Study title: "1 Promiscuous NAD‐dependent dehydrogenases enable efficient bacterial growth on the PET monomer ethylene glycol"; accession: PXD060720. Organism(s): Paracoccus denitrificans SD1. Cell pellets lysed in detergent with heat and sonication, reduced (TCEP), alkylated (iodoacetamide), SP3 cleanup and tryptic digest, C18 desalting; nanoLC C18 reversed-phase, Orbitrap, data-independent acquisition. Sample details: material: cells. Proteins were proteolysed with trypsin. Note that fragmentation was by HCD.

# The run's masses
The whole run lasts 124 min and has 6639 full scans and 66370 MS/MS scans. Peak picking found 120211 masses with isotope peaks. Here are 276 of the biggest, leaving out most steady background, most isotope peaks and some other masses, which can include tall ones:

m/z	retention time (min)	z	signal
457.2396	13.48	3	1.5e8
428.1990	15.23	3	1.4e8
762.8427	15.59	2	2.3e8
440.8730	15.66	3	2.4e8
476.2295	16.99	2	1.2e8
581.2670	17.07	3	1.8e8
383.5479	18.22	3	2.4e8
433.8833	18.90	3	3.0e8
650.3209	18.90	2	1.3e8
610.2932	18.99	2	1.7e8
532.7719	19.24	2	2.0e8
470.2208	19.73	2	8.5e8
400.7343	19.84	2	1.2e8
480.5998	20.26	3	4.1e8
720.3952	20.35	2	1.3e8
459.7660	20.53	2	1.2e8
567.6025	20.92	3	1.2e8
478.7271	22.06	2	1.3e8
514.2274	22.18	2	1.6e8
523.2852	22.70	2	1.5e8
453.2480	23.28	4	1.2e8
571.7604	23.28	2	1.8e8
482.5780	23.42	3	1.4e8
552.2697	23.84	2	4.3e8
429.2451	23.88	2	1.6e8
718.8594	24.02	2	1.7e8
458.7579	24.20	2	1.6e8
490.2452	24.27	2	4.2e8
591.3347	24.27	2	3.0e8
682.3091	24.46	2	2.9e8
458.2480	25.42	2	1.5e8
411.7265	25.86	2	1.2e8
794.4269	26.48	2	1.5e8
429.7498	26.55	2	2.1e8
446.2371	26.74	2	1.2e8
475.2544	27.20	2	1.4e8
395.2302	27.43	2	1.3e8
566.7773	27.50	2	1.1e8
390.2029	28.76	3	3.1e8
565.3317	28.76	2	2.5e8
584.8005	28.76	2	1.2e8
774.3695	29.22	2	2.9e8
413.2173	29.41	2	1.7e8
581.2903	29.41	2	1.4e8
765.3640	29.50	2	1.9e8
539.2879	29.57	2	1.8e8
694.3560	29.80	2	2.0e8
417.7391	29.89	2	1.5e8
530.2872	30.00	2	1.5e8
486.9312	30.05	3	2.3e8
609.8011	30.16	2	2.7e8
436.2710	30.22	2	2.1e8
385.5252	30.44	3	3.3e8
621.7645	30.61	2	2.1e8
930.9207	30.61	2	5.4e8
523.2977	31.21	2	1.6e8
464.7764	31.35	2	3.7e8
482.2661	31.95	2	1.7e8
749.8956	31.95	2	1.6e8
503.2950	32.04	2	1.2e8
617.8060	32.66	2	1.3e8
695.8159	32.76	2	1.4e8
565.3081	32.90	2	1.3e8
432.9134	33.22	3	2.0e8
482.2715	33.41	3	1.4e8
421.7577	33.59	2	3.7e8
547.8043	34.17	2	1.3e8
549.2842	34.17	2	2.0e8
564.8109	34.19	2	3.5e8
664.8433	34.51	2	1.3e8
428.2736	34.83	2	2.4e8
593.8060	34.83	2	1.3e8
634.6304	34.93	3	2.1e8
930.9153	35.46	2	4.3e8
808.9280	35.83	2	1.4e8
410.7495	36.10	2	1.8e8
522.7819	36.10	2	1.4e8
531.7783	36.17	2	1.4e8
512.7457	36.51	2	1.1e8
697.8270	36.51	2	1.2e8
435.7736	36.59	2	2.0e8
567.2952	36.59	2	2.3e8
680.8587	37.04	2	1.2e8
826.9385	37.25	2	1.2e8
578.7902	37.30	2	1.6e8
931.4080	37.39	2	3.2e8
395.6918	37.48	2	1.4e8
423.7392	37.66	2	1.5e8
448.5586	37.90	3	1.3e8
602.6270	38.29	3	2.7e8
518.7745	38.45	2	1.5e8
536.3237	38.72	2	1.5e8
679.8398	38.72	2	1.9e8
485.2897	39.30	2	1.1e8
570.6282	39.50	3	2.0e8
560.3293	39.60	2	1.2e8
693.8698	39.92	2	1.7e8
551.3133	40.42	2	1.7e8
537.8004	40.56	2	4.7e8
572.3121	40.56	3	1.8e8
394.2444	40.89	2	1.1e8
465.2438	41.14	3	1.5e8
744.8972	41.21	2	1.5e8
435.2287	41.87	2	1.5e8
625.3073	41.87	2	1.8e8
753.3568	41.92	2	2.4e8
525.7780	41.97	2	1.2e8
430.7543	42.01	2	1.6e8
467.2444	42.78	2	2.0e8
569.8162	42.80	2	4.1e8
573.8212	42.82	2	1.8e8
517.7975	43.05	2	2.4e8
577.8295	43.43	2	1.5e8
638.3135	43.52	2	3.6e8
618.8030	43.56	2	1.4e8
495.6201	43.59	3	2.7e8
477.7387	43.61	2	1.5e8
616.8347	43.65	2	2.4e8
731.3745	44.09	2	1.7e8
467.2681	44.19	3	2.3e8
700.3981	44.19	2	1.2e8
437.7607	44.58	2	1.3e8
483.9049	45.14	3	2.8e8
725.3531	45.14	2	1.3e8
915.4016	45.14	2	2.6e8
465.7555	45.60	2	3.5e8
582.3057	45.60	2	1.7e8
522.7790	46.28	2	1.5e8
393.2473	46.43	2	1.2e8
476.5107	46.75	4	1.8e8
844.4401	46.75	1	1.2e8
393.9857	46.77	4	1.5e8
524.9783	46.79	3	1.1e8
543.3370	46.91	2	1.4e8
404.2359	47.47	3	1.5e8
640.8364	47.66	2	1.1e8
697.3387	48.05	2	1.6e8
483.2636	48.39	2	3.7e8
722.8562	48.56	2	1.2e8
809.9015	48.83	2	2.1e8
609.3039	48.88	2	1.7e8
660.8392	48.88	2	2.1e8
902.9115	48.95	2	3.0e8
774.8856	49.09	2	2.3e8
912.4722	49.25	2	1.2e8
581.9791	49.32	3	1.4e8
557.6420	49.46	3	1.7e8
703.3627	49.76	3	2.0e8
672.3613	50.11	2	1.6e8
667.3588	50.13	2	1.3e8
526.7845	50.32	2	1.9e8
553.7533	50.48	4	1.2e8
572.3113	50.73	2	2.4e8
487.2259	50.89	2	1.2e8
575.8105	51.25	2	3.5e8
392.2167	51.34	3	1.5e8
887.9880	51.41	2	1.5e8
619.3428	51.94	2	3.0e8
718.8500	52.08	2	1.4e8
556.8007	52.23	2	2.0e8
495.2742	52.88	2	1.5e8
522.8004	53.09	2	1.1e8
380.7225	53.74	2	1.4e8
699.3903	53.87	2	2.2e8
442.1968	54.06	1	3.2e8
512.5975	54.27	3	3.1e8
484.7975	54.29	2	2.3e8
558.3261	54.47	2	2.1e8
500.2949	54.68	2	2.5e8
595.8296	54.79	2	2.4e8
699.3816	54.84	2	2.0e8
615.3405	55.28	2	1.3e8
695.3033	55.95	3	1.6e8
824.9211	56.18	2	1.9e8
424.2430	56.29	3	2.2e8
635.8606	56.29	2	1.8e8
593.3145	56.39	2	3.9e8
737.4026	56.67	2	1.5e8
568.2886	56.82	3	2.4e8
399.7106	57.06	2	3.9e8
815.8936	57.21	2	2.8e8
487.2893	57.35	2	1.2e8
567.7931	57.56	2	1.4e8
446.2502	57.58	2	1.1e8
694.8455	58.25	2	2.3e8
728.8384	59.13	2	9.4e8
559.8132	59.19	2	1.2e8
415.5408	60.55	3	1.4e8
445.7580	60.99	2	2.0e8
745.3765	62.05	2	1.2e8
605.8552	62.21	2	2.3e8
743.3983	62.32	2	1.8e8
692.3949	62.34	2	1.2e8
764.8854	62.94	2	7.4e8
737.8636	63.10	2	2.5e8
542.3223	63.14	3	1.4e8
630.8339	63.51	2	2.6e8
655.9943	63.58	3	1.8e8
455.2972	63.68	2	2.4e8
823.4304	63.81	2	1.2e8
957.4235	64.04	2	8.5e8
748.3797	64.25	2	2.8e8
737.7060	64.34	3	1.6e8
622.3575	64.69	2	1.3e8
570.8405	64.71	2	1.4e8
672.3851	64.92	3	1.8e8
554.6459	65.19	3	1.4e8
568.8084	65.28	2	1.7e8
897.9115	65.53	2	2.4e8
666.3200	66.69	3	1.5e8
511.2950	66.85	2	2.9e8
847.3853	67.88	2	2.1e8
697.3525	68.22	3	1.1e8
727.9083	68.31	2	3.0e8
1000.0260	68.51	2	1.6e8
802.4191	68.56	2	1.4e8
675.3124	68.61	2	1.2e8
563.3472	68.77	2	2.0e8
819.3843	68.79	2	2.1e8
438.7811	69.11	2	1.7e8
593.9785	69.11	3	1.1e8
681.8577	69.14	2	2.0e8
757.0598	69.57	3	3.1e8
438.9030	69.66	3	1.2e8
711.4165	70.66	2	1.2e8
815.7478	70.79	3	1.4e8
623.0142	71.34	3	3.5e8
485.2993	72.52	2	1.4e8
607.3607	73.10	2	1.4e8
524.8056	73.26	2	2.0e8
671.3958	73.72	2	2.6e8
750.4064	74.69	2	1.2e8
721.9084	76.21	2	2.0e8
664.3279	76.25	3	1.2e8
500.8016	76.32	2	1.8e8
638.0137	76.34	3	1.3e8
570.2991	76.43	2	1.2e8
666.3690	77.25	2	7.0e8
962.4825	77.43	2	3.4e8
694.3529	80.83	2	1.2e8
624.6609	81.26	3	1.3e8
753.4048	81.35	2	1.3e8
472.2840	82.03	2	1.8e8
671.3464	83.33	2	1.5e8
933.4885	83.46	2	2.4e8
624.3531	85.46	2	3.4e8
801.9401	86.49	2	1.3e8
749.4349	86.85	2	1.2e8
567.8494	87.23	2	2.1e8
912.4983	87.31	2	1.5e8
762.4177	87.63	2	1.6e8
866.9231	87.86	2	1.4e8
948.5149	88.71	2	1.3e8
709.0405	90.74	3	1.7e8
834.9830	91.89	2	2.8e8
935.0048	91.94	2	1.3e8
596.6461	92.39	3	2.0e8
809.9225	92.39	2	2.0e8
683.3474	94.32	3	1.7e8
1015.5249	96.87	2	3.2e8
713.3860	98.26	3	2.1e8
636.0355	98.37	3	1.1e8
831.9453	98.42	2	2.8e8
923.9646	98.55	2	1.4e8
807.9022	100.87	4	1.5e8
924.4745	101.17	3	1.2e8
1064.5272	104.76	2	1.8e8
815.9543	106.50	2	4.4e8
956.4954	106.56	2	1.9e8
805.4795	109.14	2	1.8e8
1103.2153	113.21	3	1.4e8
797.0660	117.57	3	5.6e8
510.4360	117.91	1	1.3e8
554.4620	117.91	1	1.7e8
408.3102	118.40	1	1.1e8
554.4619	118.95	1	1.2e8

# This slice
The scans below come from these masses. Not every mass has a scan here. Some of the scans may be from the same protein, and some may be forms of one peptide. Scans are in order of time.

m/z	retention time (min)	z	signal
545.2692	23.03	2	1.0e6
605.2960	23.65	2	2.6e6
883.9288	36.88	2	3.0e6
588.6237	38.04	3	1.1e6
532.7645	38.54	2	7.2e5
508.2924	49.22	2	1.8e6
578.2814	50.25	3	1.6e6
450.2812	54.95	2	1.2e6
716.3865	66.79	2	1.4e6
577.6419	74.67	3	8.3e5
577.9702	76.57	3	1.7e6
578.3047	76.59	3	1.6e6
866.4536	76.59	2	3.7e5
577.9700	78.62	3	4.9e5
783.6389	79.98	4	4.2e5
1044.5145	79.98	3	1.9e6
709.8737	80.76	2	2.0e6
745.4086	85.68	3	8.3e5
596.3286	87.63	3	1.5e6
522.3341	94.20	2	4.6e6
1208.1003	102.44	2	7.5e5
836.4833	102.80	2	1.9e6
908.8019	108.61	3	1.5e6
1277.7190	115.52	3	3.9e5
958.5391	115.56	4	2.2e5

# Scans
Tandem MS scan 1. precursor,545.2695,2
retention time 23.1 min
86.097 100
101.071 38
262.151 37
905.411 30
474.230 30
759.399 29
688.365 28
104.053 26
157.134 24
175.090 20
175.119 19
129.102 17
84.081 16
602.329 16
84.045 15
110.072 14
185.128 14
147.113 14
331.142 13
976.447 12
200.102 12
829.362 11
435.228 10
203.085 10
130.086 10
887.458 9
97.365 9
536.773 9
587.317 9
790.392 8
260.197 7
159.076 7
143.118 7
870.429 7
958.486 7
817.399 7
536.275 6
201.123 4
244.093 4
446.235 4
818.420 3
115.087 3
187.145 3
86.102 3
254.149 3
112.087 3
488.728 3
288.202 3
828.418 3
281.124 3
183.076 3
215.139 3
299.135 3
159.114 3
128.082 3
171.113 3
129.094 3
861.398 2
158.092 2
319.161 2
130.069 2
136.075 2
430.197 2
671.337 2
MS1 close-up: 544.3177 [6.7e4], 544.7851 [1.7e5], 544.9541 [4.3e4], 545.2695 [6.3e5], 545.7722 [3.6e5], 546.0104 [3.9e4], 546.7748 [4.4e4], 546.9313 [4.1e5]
Candidate: MAQATLPDSR
P(correct): 99%
Lower-ranked matches: none close
Annotated peaks:
y1	175.119
y2	262.151
y4	474.230
y5	587.317
y6	688.365
y7	759.399
y8	887.458
y9	958.486
b2	203.085
b3	331.142
y1-NH3	158.092
y6-NH3	671.337
y8-NH3	870.429
y8-H2O++	435.228
a2	175.090
TL-CO internal	187.145
AQ internal	200.102
TL internal	215.139
imm. Q-NH3	84.045
imm. L/I	86.097
imm. Q	101.071
imm. M	104.053
imm. R-NH3	112.087

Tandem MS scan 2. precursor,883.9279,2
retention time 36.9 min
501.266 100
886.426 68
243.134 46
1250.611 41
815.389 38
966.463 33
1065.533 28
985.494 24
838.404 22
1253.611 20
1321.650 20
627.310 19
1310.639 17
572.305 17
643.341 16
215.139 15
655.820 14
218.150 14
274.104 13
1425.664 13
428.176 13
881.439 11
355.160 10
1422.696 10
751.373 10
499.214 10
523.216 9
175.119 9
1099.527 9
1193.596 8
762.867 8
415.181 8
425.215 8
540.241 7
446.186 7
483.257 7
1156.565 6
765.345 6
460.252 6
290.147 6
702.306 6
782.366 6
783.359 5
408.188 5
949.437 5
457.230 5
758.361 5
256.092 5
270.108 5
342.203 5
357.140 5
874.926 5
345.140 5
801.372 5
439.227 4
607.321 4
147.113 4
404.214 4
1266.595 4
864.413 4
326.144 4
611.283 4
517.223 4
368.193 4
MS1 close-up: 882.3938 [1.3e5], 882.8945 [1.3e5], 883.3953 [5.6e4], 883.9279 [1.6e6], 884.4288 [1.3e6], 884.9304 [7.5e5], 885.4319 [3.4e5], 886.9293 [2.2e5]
Candidate: LEVDGPGNVAGDAAPGEAK
P(correct): 99%
Lower-ranked matches: none close
Annotated peaks:
y1	147.113
y2	218.150
y4	404.214
y5	501.266
y6	572.305
y7	643.341
y8	758.361
y9	815.389
y10	886.426
y11	985.494
y13	1156.565
y14	1253.611
y14++	627.310
y15	1310.639
y15++	655.820
y16	1425.664
y17++	762.867
b2	243.134
b3	342.203
b4	457.230
b8	782.366
b9	881.439
b14	1266.595
y5-H2O	483.257
b8-NH3	765.345
b9-NH3	864.413
a2	215.139
precursor-H2O++	874.926
DGP internal	270.108
GPGN internal	326.144
DAAP internal	355.160
PGNV internal	368.193
PGNVA internal	439.227

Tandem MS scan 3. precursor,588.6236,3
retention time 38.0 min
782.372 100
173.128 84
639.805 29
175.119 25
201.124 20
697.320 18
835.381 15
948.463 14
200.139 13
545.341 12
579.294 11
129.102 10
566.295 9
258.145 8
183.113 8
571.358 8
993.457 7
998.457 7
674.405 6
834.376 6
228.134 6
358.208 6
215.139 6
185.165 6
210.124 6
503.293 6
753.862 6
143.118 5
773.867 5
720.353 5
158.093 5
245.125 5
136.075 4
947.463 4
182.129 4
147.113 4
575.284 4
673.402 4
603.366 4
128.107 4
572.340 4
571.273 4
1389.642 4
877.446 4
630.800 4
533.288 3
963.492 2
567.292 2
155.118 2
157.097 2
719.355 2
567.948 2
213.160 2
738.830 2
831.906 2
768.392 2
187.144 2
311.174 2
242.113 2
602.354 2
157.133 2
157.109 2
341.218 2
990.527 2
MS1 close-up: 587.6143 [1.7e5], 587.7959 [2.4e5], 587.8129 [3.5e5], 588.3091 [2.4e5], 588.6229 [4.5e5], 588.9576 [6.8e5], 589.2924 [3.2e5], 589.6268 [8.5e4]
Candidate: TVGIDERPSQDYLDR
P(correct): 99%
Lower-ranked matches: none close
Annotated peaks:
y1	175.119
y4	566.295
y8	993.457
y9++	575.284
y10++	639.805
y11++	697.320
y12++	753.862
y13++	782.372
y14++	831.906
b2	201.124
b3	258.145
y1-H2O	157.109
y1-NH3	158.093
y10-H2O++	630.800
y13-NH3++	773.867
b2-H2O	183.113
a2	173.128
VG-CO internal	129.102
VG internal	157.097
imm. Y	136.075

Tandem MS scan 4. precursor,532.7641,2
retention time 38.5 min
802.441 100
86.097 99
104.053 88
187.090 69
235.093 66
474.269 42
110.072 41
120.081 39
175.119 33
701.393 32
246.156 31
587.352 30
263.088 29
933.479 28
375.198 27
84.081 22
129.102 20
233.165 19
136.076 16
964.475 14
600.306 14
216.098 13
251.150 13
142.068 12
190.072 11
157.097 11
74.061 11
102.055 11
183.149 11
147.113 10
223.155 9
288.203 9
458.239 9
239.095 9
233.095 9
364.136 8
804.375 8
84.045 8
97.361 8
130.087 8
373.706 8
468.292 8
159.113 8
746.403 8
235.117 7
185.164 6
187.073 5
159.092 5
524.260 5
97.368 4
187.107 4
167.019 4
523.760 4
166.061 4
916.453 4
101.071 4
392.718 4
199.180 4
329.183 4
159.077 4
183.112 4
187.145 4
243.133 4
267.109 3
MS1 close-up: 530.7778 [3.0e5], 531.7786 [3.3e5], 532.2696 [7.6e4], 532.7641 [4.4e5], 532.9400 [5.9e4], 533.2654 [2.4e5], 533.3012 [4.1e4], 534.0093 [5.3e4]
Candidate: MMTNLVEAR
P(correct): 99%
Lower-ranked matches: none close
Annotated peaks:
y1	175.119
y2	246.156
y3	375.198
y4	474.269
y5	587.352
y6	701.393
y7	802.441
y8	933.479
b2	263.088
b3	364.136
y7-H2O++	392.718
y8-NH3	916.453
y8-H2O++	458.239
a2	235.093
precursor-H2O++	523.760
TN internal	216.098
MT internal	233.095
TNL internal	329.183
imm. T	74.061
imm. E-H2O	84.045
imm. L/I	86.097
imm. E	102.055
imm. M	104.053
precursor-H2O++ isotope	524.260

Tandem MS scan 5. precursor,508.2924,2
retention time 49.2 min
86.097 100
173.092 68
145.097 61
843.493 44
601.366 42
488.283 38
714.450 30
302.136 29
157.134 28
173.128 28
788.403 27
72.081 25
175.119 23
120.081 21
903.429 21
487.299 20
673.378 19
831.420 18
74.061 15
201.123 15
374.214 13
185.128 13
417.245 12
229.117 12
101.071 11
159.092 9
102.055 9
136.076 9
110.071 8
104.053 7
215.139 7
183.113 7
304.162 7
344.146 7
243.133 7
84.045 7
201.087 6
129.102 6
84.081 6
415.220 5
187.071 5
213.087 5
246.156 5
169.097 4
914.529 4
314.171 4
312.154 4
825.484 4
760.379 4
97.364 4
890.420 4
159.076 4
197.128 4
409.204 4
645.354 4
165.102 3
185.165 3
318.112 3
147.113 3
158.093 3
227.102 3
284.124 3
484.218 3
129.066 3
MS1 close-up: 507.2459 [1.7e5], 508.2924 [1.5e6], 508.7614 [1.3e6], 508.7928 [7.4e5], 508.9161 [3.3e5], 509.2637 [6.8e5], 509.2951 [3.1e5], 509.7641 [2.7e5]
Candidate: TAELLAIER
P(correct): 99%
Lower-ranked matches: none close
Annotated peaks:
y1	175.119
y2	304.162
y3	417.245
y4	488.283
y5	601.366
y6	714.450
y7	843.493
y8	914.529
b2	173.092
b3	302.136
b4	415.220
y1-NH3	158.093
y7-H2O	825.484
b3-H2O	284.124
a1	74.061
a2	145.097
LA-CO internal	157.134
LA internal	185.128
AE internal	201.087
EL-CO internal	215.139
EL internal	243.133
AEL internal	314.171
imm. E-H2O	84.045
imm. L/I	86.097
imm. E	102.055

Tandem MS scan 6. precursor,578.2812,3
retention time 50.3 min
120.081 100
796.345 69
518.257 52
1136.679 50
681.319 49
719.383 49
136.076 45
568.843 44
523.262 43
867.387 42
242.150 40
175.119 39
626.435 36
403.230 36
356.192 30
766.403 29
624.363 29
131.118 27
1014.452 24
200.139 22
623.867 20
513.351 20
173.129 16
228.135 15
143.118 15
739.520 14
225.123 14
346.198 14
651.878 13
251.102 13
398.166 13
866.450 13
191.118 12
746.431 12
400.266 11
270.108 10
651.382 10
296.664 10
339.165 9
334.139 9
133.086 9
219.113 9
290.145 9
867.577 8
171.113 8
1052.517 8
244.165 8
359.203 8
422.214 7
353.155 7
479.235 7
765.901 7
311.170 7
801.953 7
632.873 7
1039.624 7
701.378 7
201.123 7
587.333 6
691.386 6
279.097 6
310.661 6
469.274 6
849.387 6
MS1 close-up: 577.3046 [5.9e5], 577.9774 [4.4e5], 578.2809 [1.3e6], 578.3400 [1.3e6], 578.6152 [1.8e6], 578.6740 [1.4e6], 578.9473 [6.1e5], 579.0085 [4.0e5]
Candidate: AVNHTPVFADYDIDR
P(correct): 99%
Lower-ranked matches: none close
Annotated peaks:
y1	175.119
y2	290.145
y3	403.230
y4	518.257
y5	681.319
y6	796.345
y7	867.387
y8	1014.452
b2	171.113
b4	422.214
b5	523.262
b6++	310.661
b7	719.383
b8	866.450
b10	1052.517
b7-H2O	701.378
a2	143.118
a7	691.386
FA-CO internal	191.118
FA internal	219.113
DY-CO internal	251.102
DY internal	279.097
FAD internal	334.139
NHT internal	353.155
imm. F	120.081
imm. Y	136.076

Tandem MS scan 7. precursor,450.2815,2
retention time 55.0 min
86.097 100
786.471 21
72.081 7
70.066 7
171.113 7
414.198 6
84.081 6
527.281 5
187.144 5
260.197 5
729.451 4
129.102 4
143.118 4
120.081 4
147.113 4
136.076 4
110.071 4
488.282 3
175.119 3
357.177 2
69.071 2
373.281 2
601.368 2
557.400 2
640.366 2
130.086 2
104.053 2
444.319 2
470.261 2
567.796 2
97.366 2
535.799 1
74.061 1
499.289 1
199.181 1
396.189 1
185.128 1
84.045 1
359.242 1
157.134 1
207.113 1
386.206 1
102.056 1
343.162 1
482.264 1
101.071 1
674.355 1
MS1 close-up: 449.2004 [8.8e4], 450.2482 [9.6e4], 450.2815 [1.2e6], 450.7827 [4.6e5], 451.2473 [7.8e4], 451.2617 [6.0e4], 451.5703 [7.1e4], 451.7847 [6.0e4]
Candidate: IGGDLAILK
P(correct): 85%
Lower-ranked matches: IGGDLALLK 15%
Annotated peaks for the leading candidate:
y1	147.113
y2	260.197
y3	373.281
y4	444.319
y5	557.400
y7	729.451
y8	786.471
b2	171.113
b4	343.162
b6	527.281
b7	640.366
y1-H2O	129.102
y1-NH3	130.086
a2	143.118
a6	499.289
LA-CO internal	157.134
LA internal	185.128
GDLA internal	357.177
imm. K-NH3	84.081
imm. L/I	86.097

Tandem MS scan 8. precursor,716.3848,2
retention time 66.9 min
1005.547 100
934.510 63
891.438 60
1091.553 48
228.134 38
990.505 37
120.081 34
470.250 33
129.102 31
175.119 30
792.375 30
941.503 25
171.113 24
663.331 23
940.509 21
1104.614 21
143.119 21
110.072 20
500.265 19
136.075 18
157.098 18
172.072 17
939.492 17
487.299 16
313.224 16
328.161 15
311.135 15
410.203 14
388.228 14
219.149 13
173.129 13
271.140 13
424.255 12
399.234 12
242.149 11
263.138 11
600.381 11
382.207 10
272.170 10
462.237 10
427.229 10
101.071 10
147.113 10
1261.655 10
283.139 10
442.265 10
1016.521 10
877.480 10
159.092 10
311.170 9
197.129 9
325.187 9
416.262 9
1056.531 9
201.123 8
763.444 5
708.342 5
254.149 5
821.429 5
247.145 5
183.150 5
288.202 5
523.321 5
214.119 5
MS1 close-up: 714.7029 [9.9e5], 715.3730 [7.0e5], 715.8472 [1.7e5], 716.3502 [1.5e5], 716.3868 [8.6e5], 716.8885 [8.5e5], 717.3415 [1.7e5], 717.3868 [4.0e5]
Candidate: VAGLTVVEYPMPR
P(correct): 99%
Lower-ranked matches: none close
Annotated peaks:
y1	175.119
y2	272.170
y4	500.265
y5	663.331
y6	792.375
y7	891.438
y8	990.505
y9	1091.553
y11	1261.655
b2	171.113
b3	228.134
b5	442.265
b5-H2O	424.255
b6-H2O	523.321
a2	143.119
AGL internal	242.149
imm. Y	136.075

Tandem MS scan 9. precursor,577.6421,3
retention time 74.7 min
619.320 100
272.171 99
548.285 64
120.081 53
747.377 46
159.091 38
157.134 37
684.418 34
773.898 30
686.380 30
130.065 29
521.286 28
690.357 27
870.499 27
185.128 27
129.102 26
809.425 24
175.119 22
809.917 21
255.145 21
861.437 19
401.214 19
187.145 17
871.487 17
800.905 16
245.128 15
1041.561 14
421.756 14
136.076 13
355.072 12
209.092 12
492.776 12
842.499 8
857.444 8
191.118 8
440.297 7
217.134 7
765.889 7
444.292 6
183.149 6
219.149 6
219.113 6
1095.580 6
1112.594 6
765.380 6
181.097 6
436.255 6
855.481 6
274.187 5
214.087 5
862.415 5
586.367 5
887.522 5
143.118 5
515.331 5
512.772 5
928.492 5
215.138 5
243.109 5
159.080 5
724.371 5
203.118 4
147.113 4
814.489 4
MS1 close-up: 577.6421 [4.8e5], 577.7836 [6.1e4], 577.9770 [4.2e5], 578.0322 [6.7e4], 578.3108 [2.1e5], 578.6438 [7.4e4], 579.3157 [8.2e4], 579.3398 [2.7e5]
Candidate: LAVRPFWNGAAFEPR
P(correct): 99%
Lower-ranked matches: none close
Annotated peaks:
y1	175.119
y2	272.171
y3	401.214
y4	548.285
y5	619.320
y6	690.357
y7	747.377
y12++	724.371
y13++	773.898
y14++	809.425
b2	185.128
b4	440.297
b6	684.418
b7	870.499
b8++	492.776
b9	1041.561
b9++	521.286
b10	1112.594
y2-NH3	255.145
y13-NH3++	765.380
y14-NH3++	800.905
b9-NH3++	512.772
b10-NH3	1095.580
a2	157.134
a7	842.499
AF-CO internal	191.118
PF-CO internal	217.134
AF internal	219.113
NGA internal	243.109
PF internal	245.128
imm. F	120.081
imm. W	159.091
y13-NH3++ isotope	765.889

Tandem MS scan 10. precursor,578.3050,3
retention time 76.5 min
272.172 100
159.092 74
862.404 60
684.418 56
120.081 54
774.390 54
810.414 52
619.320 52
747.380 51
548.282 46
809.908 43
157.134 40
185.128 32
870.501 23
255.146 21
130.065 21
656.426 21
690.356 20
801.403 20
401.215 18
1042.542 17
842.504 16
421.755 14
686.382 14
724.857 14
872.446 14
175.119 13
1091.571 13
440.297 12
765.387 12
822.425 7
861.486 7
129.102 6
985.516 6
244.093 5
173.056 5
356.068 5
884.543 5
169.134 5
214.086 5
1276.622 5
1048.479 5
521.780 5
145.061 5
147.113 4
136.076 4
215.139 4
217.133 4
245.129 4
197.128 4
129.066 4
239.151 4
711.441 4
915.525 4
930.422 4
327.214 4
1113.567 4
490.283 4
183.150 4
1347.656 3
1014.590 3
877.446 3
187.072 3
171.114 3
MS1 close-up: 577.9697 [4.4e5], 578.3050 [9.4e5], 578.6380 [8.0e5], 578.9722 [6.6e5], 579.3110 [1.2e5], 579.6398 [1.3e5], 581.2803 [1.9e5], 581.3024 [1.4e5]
Candidate: LAVRPFWN(+0.98)GAAFEPR selected as M+1
P(correct): 90%
Lower-ranked matches: none close
Annotated peaks:
y1	175.119
y2	272.172
y3	401.215
y4	548.282
y5	619.320
y6	690.356
y7	747.380
y8	862.404
y9	1048.479
y12++	724.857
y13++	774.390
y14++	809.908
b2	185.128
b4	440.297
b6	684.418
b7	870.501
b8	985.516
b9	1042.542
b9++	521.780
y2-NH3	255.146
y13-H2O++	765.387
y14-NH3++	801.403
a2	157.134
a6	656.426
a7	842.504
GA internal	129.066
N(+0.98)G-CO internal	145.061
AV internal	171.114
N(+0.98)G internal	173.056
PF-CO internal	217.133
N(+0.98)GA internal	244.093
PF internal	245.129
AVR internal	327.214
imm. F	120.081
imm. W	159.092
y14++ isotope	810.414

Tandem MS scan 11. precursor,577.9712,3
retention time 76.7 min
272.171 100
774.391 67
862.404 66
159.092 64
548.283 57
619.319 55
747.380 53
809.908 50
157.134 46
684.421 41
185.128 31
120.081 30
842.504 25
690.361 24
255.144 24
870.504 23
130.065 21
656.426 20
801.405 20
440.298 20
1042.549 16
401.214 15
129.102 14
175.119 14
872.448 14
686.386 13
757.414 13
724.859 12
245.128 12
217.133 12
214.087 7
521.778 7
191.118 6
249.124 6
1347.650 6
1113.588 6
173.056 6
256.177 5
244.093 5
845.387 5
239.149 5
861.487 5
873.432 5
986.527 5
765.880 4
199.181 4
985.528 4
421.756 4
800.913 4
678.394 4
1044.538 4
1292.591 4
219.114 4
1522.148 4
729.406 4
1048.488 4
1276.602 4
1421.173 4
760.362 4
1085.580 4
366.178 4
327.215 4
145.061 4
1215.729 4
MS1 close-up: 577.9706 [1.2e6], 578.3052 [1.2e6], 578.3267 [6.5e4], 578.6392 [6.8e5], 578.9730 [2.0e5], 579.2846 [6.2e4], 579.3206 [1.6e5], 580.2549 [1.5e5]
Relative to scan 9, the neutral mass is about 0.99 Da heavier. Shared peaks include scan 9's b7, y1, y2, y3, y4, y5, y6 and y7. Moved by the same mass, divided by the ion's charge: scan 9's b9 to 1042.549, b9++ to 521.778, b10 to 1113.588, y12++ to 724.859, y13++ to 774.391.
Candidate: LAVRPFWN(+0.98)GAAFEPR
P(correct): 99%
Lower-ranked matches: none close
Annotated peaks:
y1	175.119
y2	272.171
y3	401.214
y4	548.283
y5	619.319
y6	690.361
y7	747.380
y8	862.404
y9	1048.488
y11	1292.591
y12++	724.859
y13++	774.391
y14++	809.908
b2	185.128
b4	440.298
b6	684.421
b7	870.504
b8	985.528
b9	1042.549
b9++	521.778
b10	1113.588
y2-NH3	255.144
y8-NH3	845.387
y13-NH3++	765.880
y14-H2O++	800.913
y14-NH3++	801.405
a2	157.134
a6	656.426
a7	842.504
N(+0.98)G-CO internal	145.061
N(+0.98)G internal	173.056
AF-CO internal	191.118
PF-CO internal	217.133
AF internal	219.114
N(+0.98)GA internal	244.093
PF internal	245.128
VR internal	256.177
AVR internal	327.215
imm. F	120.081
imm. W	159.092
b8 isotope	986.527

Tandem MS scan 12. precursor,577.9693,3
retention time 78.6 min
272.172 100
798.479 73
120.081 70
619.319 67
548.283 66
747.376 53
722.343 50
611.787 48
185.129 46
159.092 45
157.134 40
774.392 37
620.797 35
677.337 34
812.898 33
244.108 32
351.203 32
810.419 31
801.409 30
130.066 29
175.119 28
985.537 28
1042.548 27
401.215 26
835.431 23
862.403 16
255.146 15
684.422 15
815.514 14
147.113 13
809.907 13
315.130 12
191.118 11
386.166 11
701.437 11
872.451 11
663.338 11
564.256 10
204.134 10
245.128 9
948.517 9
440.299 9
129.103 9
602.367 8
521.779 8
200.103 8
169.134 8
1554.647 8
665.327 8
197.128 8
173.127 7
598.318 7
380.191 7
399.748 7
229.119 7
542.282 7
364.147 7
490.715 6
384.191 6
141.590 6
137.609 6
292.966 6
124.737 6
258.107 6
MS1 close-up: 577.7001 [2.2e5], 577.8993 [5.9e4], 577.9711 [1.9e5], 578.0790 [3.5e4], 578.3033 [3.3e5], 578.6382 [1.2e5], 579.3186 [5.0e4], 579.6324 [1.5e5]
The same precursor as scan 11, but 2 min later. The peaks in common include scan 11's y2, y3, y4, y5, y7, y8, y13++ and y14++.
Candidate: LAVRPFWN(+0.98)GAAFEPR
P(correct): 99%
Lower-ranked matches: none close
Annotated peaks:
y1	175.119
y2	272.172
y3	401.215
y4	548.283
y5	619.319
y7	747.376
y8	862.403
y13++	774.392
y14++	809.907
b2	185.129
b4	440.299
b6	684.422
b8	985.537
b9	1042.548
b9++	521.779
y2-NH3	255.146
y3-NH3	384.191
y14-NH3++	801.409
a2	157.134
GAA internal	200.103
PF internal	245.128
N(+0.98)GAA internal	315.130
imm. F	120.081
imm. W	159.092

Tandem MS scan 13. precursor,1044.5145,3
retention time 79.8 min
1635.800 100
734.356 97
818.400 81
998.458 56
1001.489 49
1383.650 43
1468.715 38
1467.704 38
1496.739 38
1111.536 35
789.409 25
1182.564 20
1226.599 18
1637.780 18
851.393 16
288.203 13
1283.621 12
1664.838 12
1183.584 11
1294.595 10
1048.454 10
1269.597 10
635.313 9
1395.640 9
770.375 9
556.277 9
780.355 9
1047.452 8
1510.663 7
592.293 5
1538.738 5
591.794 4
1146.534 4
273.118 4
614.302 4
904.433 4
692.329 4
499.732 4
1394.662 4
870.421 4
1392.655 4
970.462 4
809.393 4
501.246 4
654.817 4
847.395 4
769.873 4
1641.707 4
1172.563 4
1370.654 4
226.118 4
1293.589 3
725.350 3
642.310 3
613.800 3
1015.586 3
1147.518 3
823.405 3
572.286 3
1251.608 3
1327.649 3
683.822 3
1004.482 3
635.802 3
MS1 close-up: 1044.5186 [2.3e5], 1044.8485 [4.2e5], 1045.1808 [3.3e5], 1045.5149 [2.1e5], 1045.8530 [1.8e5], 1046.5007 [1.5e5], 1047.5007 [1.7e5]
Candidate: IGHEDLDAFIASGGIPAPSGPQPDGSVEEIR
P(correct): 99%
Lower-ranked matches: none close
Annotated peaks:
y2	288.203
y7	789.409
y8	904.433
y9	1001.489
y9++	501.246
y11	1226.599
y11++	613.800
y12	1283.621
y12++	642.310
y13	1370.654
y14	1467.704
y14++	734.356
y15	1538.738
y15++	769.873
y16	1635.800
y16++	818.400
b7	780.355
b8	851.393
b9	998.458
b9++	499.732
b10	1111.536
b10++	556.277
b11	1182.564
b11++	591.794
b12	1269.597
b12++	635.313
b14	1383.650
b14++	692.329
b15	1496.739
b17	1664.838
y14-H2O++	725.350
y16-H2O++	809.393
b12-H2O	1251.608
b13-H2O++	654.817
a9	970.462
PQ internal	226.118
ASGG internal	273.118
b11++ isotope	592.293
y11++ isotope	614.302
y14 isotope	1468.715

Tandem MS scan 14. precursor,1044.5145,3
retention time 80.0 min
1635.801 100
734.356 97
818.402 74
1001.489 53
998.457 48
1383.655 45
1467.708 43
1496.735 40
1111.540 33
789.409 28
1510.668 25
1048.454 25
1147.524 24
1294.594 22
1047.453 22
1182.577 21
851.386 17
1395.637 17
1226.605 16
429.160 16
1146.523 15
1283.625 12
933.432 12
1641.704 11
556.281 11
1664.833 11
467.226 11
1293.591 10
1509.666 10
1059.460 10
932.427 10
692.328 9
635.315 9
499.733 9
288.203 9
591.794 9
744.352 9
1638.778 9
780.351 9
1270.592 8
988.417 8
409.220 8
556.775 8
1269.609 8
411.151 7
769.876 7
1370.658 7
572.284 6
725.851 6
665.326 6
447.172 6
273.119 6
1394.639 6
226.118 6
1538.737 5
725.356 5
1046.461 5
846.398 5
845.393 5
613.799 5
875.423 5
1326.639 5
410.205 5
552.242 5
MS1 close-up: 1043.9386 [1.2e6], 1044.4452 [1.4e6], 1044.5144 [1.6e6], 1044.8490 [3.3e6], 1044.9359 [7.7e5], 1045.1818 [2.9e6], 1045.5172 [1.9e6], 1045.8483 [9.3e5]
Same precursor as scan 13 and at about the same time. The peaks in common include that scan's y12, y13, y14, y14++, y15, y15++, y16 and y16++.
Candidate: IGHEDLDAFIASGGIPAPSGPQPDGSVEEIR
P(correct): 99%
Lower-ranked matches: none close
Annotated peaks:
y2	288.203
y7	789.409
y9	1001.489
y11	1226.605
y11++	613.799
y12	1283.625
y13	1370.658
y14	1467.708
y14++	734.356
y15	1538.737
y15++	769.876
y16	1635.801
y16++	818.402
b5	552.242
b6	665.326
b7	780.351
b8	851.386
b9	998.457
b9++	499.733
b10	1111.540
b10++	556.281
b11	1182.577
b11++	591.794
b12	1269.609
b12++	635.315
b13	1326.639
b14	1383.655
b14++	692.328
b15	1496.735
b17	1664.833
y14-H2O++	725.356
y14-NH3++	725.851
PQ internal	226.118
ASGG internal	273.119
PAPSG internal	410.205
PSGPQ internal	467.226

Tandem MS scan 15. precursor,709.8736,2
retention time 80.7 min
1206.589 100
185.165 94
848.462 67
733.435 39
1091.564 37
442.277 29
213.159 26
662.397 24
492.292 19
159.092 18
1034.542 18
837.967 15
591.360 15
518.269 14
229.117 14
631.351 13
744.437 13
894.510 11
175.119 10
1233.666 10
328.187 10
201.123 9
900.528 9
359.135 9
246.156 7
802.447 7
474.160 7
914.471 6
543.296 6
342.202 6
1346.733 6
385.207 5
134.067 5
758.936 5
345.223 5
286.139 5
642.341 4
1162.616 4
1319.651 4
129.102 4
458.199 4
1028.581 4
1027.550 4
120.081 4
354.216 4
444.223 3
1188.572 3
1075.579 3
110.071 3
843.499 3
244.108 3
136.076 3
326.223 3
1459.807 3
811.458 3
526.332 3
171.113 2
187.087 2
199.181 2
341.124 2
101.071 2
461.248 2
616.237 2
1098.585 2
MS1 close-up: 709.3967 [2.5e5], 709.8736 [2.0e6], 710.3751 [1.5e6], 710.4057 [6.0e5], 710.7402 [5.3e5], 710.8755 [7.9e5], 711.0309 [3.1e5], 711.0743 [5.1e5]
Candidate: VIDGWDAAVFVAR
P(correct): 99%
Lower-ranked matches: none close
Annotated peaks:
y1	175.119
y2	246.156
y3	345.223
y4	492.292
y5	591.360
y6	662.397
y7	733.435
y8	848.462
y9	1034.542
y10	1091.564
y11	1206.589
b2	213.159
b3	328.187
b4	385.207
y11-H2O	1188.572
a2	185.165
AV internal	171.113
ID-CO internal	201.123
ID internal	229.117
GW internal	244.108
IDG internal	286.139
DGW internal	359.135
DGWD internal	474.160
imm. F	120.081
imm. W	159.092

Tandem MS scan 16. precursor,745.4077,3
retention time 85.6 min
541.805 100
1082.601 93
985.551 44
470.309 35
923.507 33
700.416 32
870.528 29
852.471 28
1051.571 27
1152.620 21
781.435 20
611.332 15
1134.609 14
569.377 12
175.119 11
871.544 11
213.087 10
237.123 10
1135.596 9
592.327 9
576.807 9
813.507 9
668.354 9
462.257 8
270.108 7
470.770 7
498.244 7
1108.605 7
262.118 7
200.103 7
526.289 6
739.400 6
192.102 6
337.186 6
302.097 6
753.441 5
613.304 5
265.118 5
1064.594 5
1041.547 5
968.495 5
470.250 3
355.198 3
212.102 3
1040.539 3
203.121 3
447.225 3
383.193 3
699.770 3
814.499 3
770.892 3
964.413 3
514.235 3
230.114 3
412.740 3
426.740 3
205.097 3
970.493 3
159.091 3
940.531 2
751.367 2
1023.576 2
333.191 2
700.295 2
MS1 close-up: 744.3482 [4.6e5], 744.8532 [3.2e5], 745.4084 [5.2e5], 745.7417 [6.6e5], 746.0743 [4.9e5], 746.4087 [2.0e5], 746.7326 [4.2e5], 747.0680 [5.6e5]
Candidate: FGGVHLGIAAQTPN(+0.98)GLMVPVVR
P(correct): 99%
Lower-ranked matches: none close
Annotated peaks:
y1	175.119
y4	470.309
y5	569.377
y6	700.416
y7	813.507
y8	870.528
y9	985.551
y10	1082.601
y10++	541.805
y11++	592.327
b2	205.097
b3	262.118
b5	498.244
b6	611.332
b7	668.354
b8	781.435
b9	852.471
b9++	426.740
b10	923.507
b10++	462.257
b11	1051.571
b11++	526.289
b12	1152.620
b12++	576.807
b12-H2O	1134.609
b12-NH3	1135.596
a5	470.250
a8	753.441
a11	1023.576
precursor-H2O+++	739.400
AQ internal	200.103
QT-H2O internal	212.102
PN(+0.98) internal	213.087
QT internal	230.114
PN(+0.98)G internal	270.108
PN(+0.98)GL internal	383.193
PN(+0.98)GLM internal	514.235
PN(+0.98)GLMV internal	613.304

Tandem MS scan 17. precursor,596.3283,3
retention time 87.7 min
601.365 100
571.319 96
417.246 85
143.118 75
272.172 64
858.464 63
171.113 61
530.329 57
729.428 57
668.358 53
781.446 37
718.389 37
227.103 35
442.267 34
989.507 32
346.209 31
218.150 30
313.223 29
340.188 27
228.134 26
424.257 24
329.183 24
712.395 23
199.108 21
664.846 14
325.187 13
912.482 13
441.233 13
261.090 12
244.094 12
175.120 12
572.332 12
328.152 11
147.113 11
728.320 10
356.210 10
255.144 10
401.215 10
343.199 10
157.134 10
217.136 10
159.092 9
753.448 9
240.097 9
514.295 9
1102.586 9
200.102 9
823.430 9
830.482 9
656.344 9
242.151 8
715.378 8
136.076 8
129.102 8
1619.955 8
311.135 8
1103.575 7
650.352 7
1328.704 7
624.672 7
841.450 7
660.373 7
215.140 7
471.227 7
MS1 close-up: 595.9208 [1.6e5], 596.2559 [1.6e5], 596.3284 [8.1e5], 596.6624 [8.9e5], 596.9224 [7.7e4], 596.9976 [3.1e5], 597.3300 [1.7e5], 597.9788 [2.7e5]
Candidate: unassigned

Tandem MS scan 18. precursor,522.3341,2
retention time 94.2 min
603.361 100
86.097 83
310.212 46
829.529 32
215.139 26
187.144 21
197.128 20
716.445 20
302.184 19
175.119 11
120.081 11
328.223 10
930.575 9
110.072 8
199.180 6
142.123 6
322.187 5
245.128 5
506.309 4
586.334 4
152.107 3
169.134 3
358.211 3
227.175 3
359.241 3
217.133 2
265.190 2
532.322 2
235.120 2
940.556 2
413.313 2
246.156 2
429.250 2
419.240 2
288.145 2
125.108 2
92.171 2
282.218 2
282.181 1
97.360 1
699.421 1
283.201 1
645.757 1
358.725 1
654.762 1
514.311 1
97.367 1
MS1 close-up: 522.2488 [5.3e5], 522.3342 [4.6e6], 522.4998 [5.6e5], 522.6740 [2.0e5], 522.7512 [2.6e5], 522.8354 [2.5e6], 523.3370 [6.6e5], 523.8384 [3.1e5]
Candidate: LTLLPFIAR
P(correct): 99%
Lower-ranked matches: none close
Annotated peaks:
y1	175.119
y2	246.156
y3	359.241
y4	506.309
y5	603.361
y5++	302.184
y6	716.445
y6++	358.725
y7	829.529
y8	930.575
b2	215.139
b3	328.223
y5-NH3	586.334
y6-NH3	699.421
b2-H2O	197.128
b3-H2O	310.212
a2	187.144
LL-CO internal	199.180
PF-CO internal	217.133
LL internal	227.175
PF internal	245.128
LPF internal	358.211
PFIA internal	429.250
imm. L/I	86.097
imm. F	120.081

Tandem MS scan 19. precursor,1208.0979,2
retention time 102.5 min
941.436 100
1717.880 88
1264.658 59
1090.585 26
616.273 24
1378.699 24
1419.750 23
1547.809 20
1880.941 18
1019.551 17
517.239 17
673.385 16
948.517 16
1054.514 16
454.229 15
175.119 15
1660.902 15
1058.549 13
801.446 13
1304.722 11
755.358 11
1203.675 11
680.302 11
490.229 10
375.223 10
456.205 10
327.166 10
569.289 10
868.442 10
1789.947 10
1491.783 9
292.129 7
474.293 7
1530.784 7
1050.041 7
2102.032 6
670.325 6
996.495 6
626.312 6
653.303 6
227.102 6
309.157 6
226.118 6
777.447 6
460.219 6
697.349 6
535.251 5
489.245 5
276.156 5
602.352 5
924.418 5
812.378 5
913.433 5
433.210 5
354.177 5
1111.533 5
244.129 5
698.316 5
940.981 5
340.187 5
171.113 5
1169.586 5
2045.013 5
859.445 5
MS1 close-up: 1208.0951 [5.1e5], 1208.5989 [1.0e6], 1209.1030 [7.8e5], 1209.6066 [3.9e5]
Candidate: GSVAGYYPELNPLLPLDYYDR
P(correct): 99%
Lower-ranked matches: none close
Annotated peaks:
y1	175.119
y4	616.273
y7	941.436
y8	1054.514
y10	1264.658
y11	1378.699
y12	1491.783
y14	1717.880
y14++	859.445
y15	1880.941
y15++	940.981
b3	244.129
b6	535.251
b7	698.316
b9	924.418
b3-H2O	226.118
b5-H2O	354.177
b6-H2O	517.239
b7-H2O	680.302
VA internal	171.113
PE internal	227.102
AGY internal	292.129
PEL internal	340.187
PELN internal	454.229

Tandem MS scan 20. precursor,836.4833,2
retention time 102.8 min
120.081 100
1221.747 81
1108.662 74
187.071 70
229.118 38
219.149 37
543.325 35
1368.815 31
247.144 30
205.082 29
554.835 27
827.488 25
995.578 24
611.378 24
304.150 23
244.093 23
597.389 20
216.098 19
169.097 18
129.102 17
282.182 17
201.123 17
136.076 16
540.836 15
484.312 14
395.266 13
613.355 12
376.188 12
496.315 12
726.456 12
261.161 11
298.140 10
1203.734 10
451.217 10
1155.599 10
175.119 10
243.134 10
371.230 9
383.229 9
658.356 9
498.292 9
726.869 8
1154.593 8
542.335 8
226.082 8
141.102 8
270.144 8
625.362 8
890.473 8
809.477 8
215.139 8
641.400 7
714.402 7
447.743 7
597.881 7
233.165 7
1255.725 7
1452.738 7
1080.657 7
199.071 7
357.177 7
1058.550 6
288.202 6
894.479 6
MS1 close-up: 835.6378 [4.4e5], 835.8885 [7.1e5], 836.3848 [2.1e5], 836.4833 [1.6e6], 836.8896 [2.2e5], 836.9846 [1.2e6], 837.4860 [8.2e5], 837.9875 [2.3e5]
Candidate: LKELLETPALIFVEG
P(correct): 99%
Lower-ranked matches: none close
Annotated peaks:
y2	205.082
y3	304.150
y4	451.217
b3	371.230
b4	484.312
b7	827.488
b9	995.578
b9++	498.292
b10	1108.662
b10++	554.835
b11	1221.747
b11++	611.378
b12	1368.815
y2-H2O	187.071
b7-H2O	809.477
b11-H2O	1203.734
PA-CO internal	141.102
PA internal	169.097
VE-CO internal	201.123
EL-CO internal	215.139
FV-CO internal	219.149
VE internal	229.118
IF-CO internal	233.165
EL internal	243.134
FV internal	247.144
IF internal	261.161
TPA internal	270.144
PAL internal	282.182
FVE internal	376.188
TPAL internal	383.229
PALI internal	395.266
PALIF internal	542.335
PALIFV internal	641.400
imm. F	120.081

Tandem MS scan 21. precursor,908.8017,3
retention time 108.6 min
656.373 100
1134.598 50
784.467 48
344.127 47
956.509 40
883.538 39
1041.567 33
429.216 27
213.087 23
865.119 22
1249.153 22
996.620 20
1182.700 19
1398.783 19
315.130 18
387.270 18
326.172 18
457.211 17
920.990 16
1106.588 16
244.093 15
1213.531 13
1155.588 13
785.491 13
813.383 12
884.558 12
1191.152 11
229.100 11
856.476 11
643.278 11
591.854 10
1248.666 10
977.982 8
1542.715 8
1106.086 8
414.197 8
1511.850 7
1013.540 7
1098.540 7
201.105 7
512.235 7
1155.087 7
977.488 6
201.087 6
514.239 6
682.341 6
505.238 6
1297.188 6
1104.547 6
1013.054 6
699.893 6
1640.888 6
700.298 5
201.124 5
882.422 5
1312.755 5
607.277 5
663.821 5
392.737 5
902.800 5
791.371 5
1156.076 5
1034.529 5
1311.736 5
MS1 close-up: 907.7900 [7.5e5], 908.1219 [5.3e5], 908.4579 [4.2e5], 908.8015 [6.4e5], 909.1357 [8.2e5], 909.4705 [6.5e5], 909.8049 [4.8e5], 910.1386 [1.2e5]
Candidate: MPDIGEGIAEAEISEWLVKPGDVLR
P(correct): 99%
Lower-ranked matches: none close
Annotated peaks:
y3	387.270
y6	656.373
y7	784.467
y7++	392.737
y8	883.538
y9	996.620
y10	1182.700
y10++	591.854
y11	1311.736
y12	1398.783
y12++	699.893
y13	1511.850
y14	1640.888
y15++	856.476
y16++	920.990
y17++	956.509
y18++	1013.054
y19++	1041.567
y20++	1106.086
y21++	1134.598
y22++	1191.152
y23++	1248.666
y24++	1297.188
y24+++	865.119
b2	229.100
b3	344.127
b4	457.211
b5	514.239
b6	643.278
b7	700.298
b8	813.383
b12	1213.531
b15	1542.715
a2	201.105
a4	429.216
precursor-H2O+++	902.800
AE internal	201.087
IS internal	201.124
PD internal	213.087
GEG internal	244.093
PDI internal	326.172
PDIGE internal	512.235
y20++ isotope	1106.588

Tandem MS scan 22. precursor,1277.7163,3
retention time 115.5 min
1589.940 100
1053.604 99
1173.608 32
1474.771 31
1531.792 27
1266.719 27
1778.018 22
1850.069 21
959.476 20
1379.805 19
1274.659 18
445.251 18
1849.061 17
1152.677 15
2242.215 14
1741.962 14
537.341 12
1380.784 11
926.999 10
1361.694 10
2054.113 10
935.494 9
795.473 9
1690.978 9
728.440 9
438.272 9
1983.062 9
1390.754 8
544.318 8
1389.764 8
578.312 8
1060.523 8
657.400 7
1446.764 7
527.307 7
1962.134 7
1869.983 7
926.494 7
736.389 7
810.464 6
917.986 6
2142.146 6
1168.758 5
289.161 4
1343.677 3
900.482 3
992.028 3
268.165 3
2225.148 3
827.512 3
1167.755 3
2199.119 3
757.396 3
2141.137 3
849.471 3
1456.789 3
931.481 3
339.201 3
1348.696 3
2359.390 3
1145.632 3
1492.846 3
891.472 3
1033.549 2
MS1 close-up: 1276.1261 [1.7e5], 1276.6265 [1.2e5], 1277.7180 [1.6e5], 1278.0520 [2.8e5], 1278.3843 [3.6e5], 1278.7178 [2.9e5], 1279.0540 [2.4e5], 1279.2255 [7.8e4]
Candidate: RDELSGSTITITSLGPLGAIASTPILNVPEVAIVGVNR
P(correct): 99%
Lower-ranked matches: none close
Annotated peaks:
y2	289.161
y4	445.251
y5	544.318
y6	657.400
y7	728.440
y8	827.512
y10	1053.604
y10++	527.307
y11	1152.677
y12	1266.719
y13	1379.805
y15	1589.940
y15++	795.473
y16	1690.978
y17	1778.018
y18	1849.061
y19	1962.134
b9	959.476
b10	1060.523
b11	1173.608
b12	1274.659
b13	1361.694
b14	1474.771
b15	1531.792
b19	1869.983
b19++	935.494
b20	1983.062
b20++	992.028
b21	2054.113
b22	2141.137
b23	2242.215
b28++	1389.764
b11-H2O++	578.312
b13-H2O	1343.677
b15-H2O++	757.396
b18-NH3++	891.472
b19-H2O++	926.494
b19-NH3++	926.999
b23-NH3	2225.148
a9	931.481
LGP internal	268.165
PLGA internal	339.201
PILN internal	438.272
PILNV internal	537.341
y18 isotope	1850.069
b22 isotope	2142.146

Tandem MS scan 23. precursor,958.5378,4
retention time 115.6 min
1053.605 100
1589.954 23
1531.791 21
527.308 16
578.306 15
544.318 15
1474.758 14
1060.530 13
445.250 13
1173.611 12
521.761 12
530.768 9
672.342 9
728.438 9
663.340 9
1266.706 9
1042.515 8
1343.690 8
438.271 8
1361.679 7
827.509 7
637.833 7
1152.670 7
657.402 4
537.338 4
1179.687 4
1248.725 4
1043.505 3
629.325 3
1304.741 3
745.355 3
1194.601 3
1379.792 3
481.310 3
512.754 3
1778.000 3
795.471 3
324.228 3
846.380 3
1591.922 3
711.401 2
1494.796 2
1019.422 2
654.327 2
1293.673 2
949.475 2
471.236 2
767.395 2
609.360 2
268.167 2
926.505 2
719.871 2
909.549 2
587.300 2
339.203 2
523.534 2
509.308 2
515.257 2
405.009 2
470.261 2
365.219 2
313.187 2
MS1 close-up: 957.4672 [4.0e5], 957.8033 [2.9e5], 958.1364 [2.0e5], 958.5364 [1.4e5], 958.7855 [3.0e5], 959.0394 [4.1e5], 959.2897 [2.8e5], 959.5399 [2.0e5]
Same neutral mass as scan 22, at another charge and at about the same time. The peaks in common include that scan's y10, y10++, y11, y12, y13, y15, y15++ and y17.
Candidate: RDELSGSTITITSLGPLGAIASTPILNVPEVAIVGVNR
P(correct): 99%
Lower-ranked matches: none close
Annotated peaks:
y4	445.250
y5	544.318
y6	657.402
y7	728.438
y8	827.509
y10	1053.605
y10++	527.308
y11	1152.670
y12	1266.706
y13	1379.792
y15	1589.954
y15++	795.471
y17	1778.000
b7	745.355
b8	846.380
b10	1060.530
b10++	530.768
b11	1173.611
b11++	587.300
b12++	637.833
b13	1361.679
b14	1474.758
b15	1531.791
y7-NH3	711.401
y9-NH3++	470.261
y12-H2O	1248.725
b9-H2O++	471.236
b10-H2O	1042.515
b10-NH3	1043.505
b10-H2O++	521.761
b11-H2O++	578.306
b12-NH3++	629.325
b13-H2O	1343.690
b13-H2O++	672.342
b19-H2O++	926.505
LGP internal	268.167
GAIA internal	313.187
PIL internal	324.228
PLGA internal	339.203
PILN internal	438.271
PILNV internal	537.338
PEVAIV internal	609.360

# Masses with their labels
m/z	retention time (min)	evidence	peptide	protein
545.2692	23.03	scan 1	MAQATLPDSR	Oxidoreductase alpha (Molybdopterin) subunit (A1B981)
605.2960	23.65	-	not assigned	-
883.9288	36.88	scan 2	LEVDGPGNVAGDAAPGEAK	Dihydrolipoamide acetyltransferase component of pyruvate dehydrogenase complex (A1BBC6)
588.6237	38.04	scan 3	TVGIDERPSQDYLDR	Oxidoreductase alpha (Molybdopterin) subunit (A1B981)
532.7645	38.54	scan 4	MMTNLVEAR	Oxidoreductase alpha (Molybdopterin) subunit (A1B981)
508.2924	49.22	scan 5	TAELLAIER	Co-chaperone DjlA N-terminal domain-containing protein (A1B1N1)
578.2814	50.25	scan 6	AVNHTPVFADYDIDR	Co-chaperone DjlA N-terminal domain-containing protein (A1B1N1)
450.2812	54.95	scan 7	IGGDLAILK	Oxidoreductase alpha (Molybdopterin) subunit (A1B981)
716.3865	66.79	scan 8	VAGLTVVEYPMPR	Oxidoreductase alpha (Molybdopterin) subunit (A1B981)
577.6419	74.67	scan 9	LAVRPFWNGAAFEPR	Dihydrolipoamide acetyltransferase component of pyruvate dehydrogenase complex (A1BBC6)
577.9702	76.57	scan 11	LAVRPFWN(+0.98)GAAFEPR	Dihydrolipoamide acetyltransferase component of pyruvate dehydrogenase complex (A1BBC6)
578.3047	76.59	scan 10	LAVRPFWN(+0.98)GAAFEPR selected as M+1	Dihydrolipoamide acetyltransferase component of pyruvate dehydrogenase complex (A1BBC6)
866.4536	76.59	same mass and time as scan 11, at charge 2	LAVRPFWN(+0.98)GAAFEPR	Dihydrolipoamide acetyltransferase component of pyruvate dehydrogenase complex (A1BBC6)
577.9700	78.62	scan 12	LAVRPFWN(+0.98)GAAFEPR	Dihydrolipoamide acetyltransferase component of pyruvate dehydrogenase complex (A1BBC6)
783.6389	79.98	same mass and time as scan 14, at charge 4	IGHEDLDAFIASGGIPAPSGPQPDGSVEEIR	Dihydrolipoamide acetyltransferase component of pyruvate dehydrogenase complex (A1BBC6)
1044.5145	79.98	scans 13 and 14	IGHEDLDAFIASGGIPAPSGPQPDGSVEEIR	Dihydrolipoamide acetyltransferase component of pyruvate dehydrogenase complex (A1BBC6)
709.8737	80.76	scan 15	VIDGWDAAVFVAR	Dihydrolipoamide acetyltransferase component of pyruvate dehydrogenase complex (A1BBC6)
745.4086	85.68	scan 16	FGGVHLGIAAQTPN(+0.98)GLMVPVVR	Dihydrolipoamide acetyltransferase component of pyruvate dehydrogenase complex (A1BBC6)
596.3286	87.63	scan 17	not assigned	-
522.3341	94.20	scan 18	LTLLPFIAR	Dihydrolipoamide acetyltransferase component of pyruvate dehydrogenase complex (A1BBC6)
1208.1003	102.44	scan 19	GSVAGYYPELNPLLPLDYYDR	Oxidoreductase alpha (Molybdopterin) subunit (A1B981)
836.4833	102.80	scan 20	LKELLETPALIFVEG	Dihydrolipoamide acetyltransferase component of pyruvate dehydrogenase complex (A1BBC6)
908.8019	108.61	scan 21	MPDIGEGIAEAEISEWLVKPGDVLR	Dihydrolipoamide acetyltransferase component of pyruvate dehydrogenase complex (A1BBC6)
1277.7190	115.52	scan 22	RDELSGSTITITSLGPLGAIASTPILNVPEVAIVGVNR	Dihydrolipoamide acetyltransferase component of pyruvate dehydrogenase complex (A1BBC6)
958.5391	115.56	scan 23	RDELSGSTITITSLGPLGAIASTPILNVPEVAIVGVNR	Dihydrolipoamide acetyltransferase component of pyruvate dehydrogenase complex (A1BBC6)

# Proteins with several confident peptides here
- Scans 1, 3, 4, 7, 8 and 19: 6 peptides of Oxidoreductase alpha (Molybdopterin) subunit (Pden_4009, A1B981). These scans cover residues 229-237, 283-291, 411-425, 556-565 and 705-738 of its 754 residues.
- Scans 2, 9, 10, 11, 12, 13, 14, 15, 16, 18, 20, 21, 22 and 23: 9 peptides of Dihydrolipoamide acetyltransferase component of pyruvate dehydrogenase complex (Pden_4759, A1BBC6). These scans cover residues 8-32, 77-95, 176-206, 254-262, 288-309, 337-389 and 402-429 of its 429 residues.
- Scans 5 and 6: 2 peptides of Co-chaperone DjlA N-terminal domain-containing protein (Pden_1320, A1B1N1). These scans cover residues 30-53 of its 140 residues.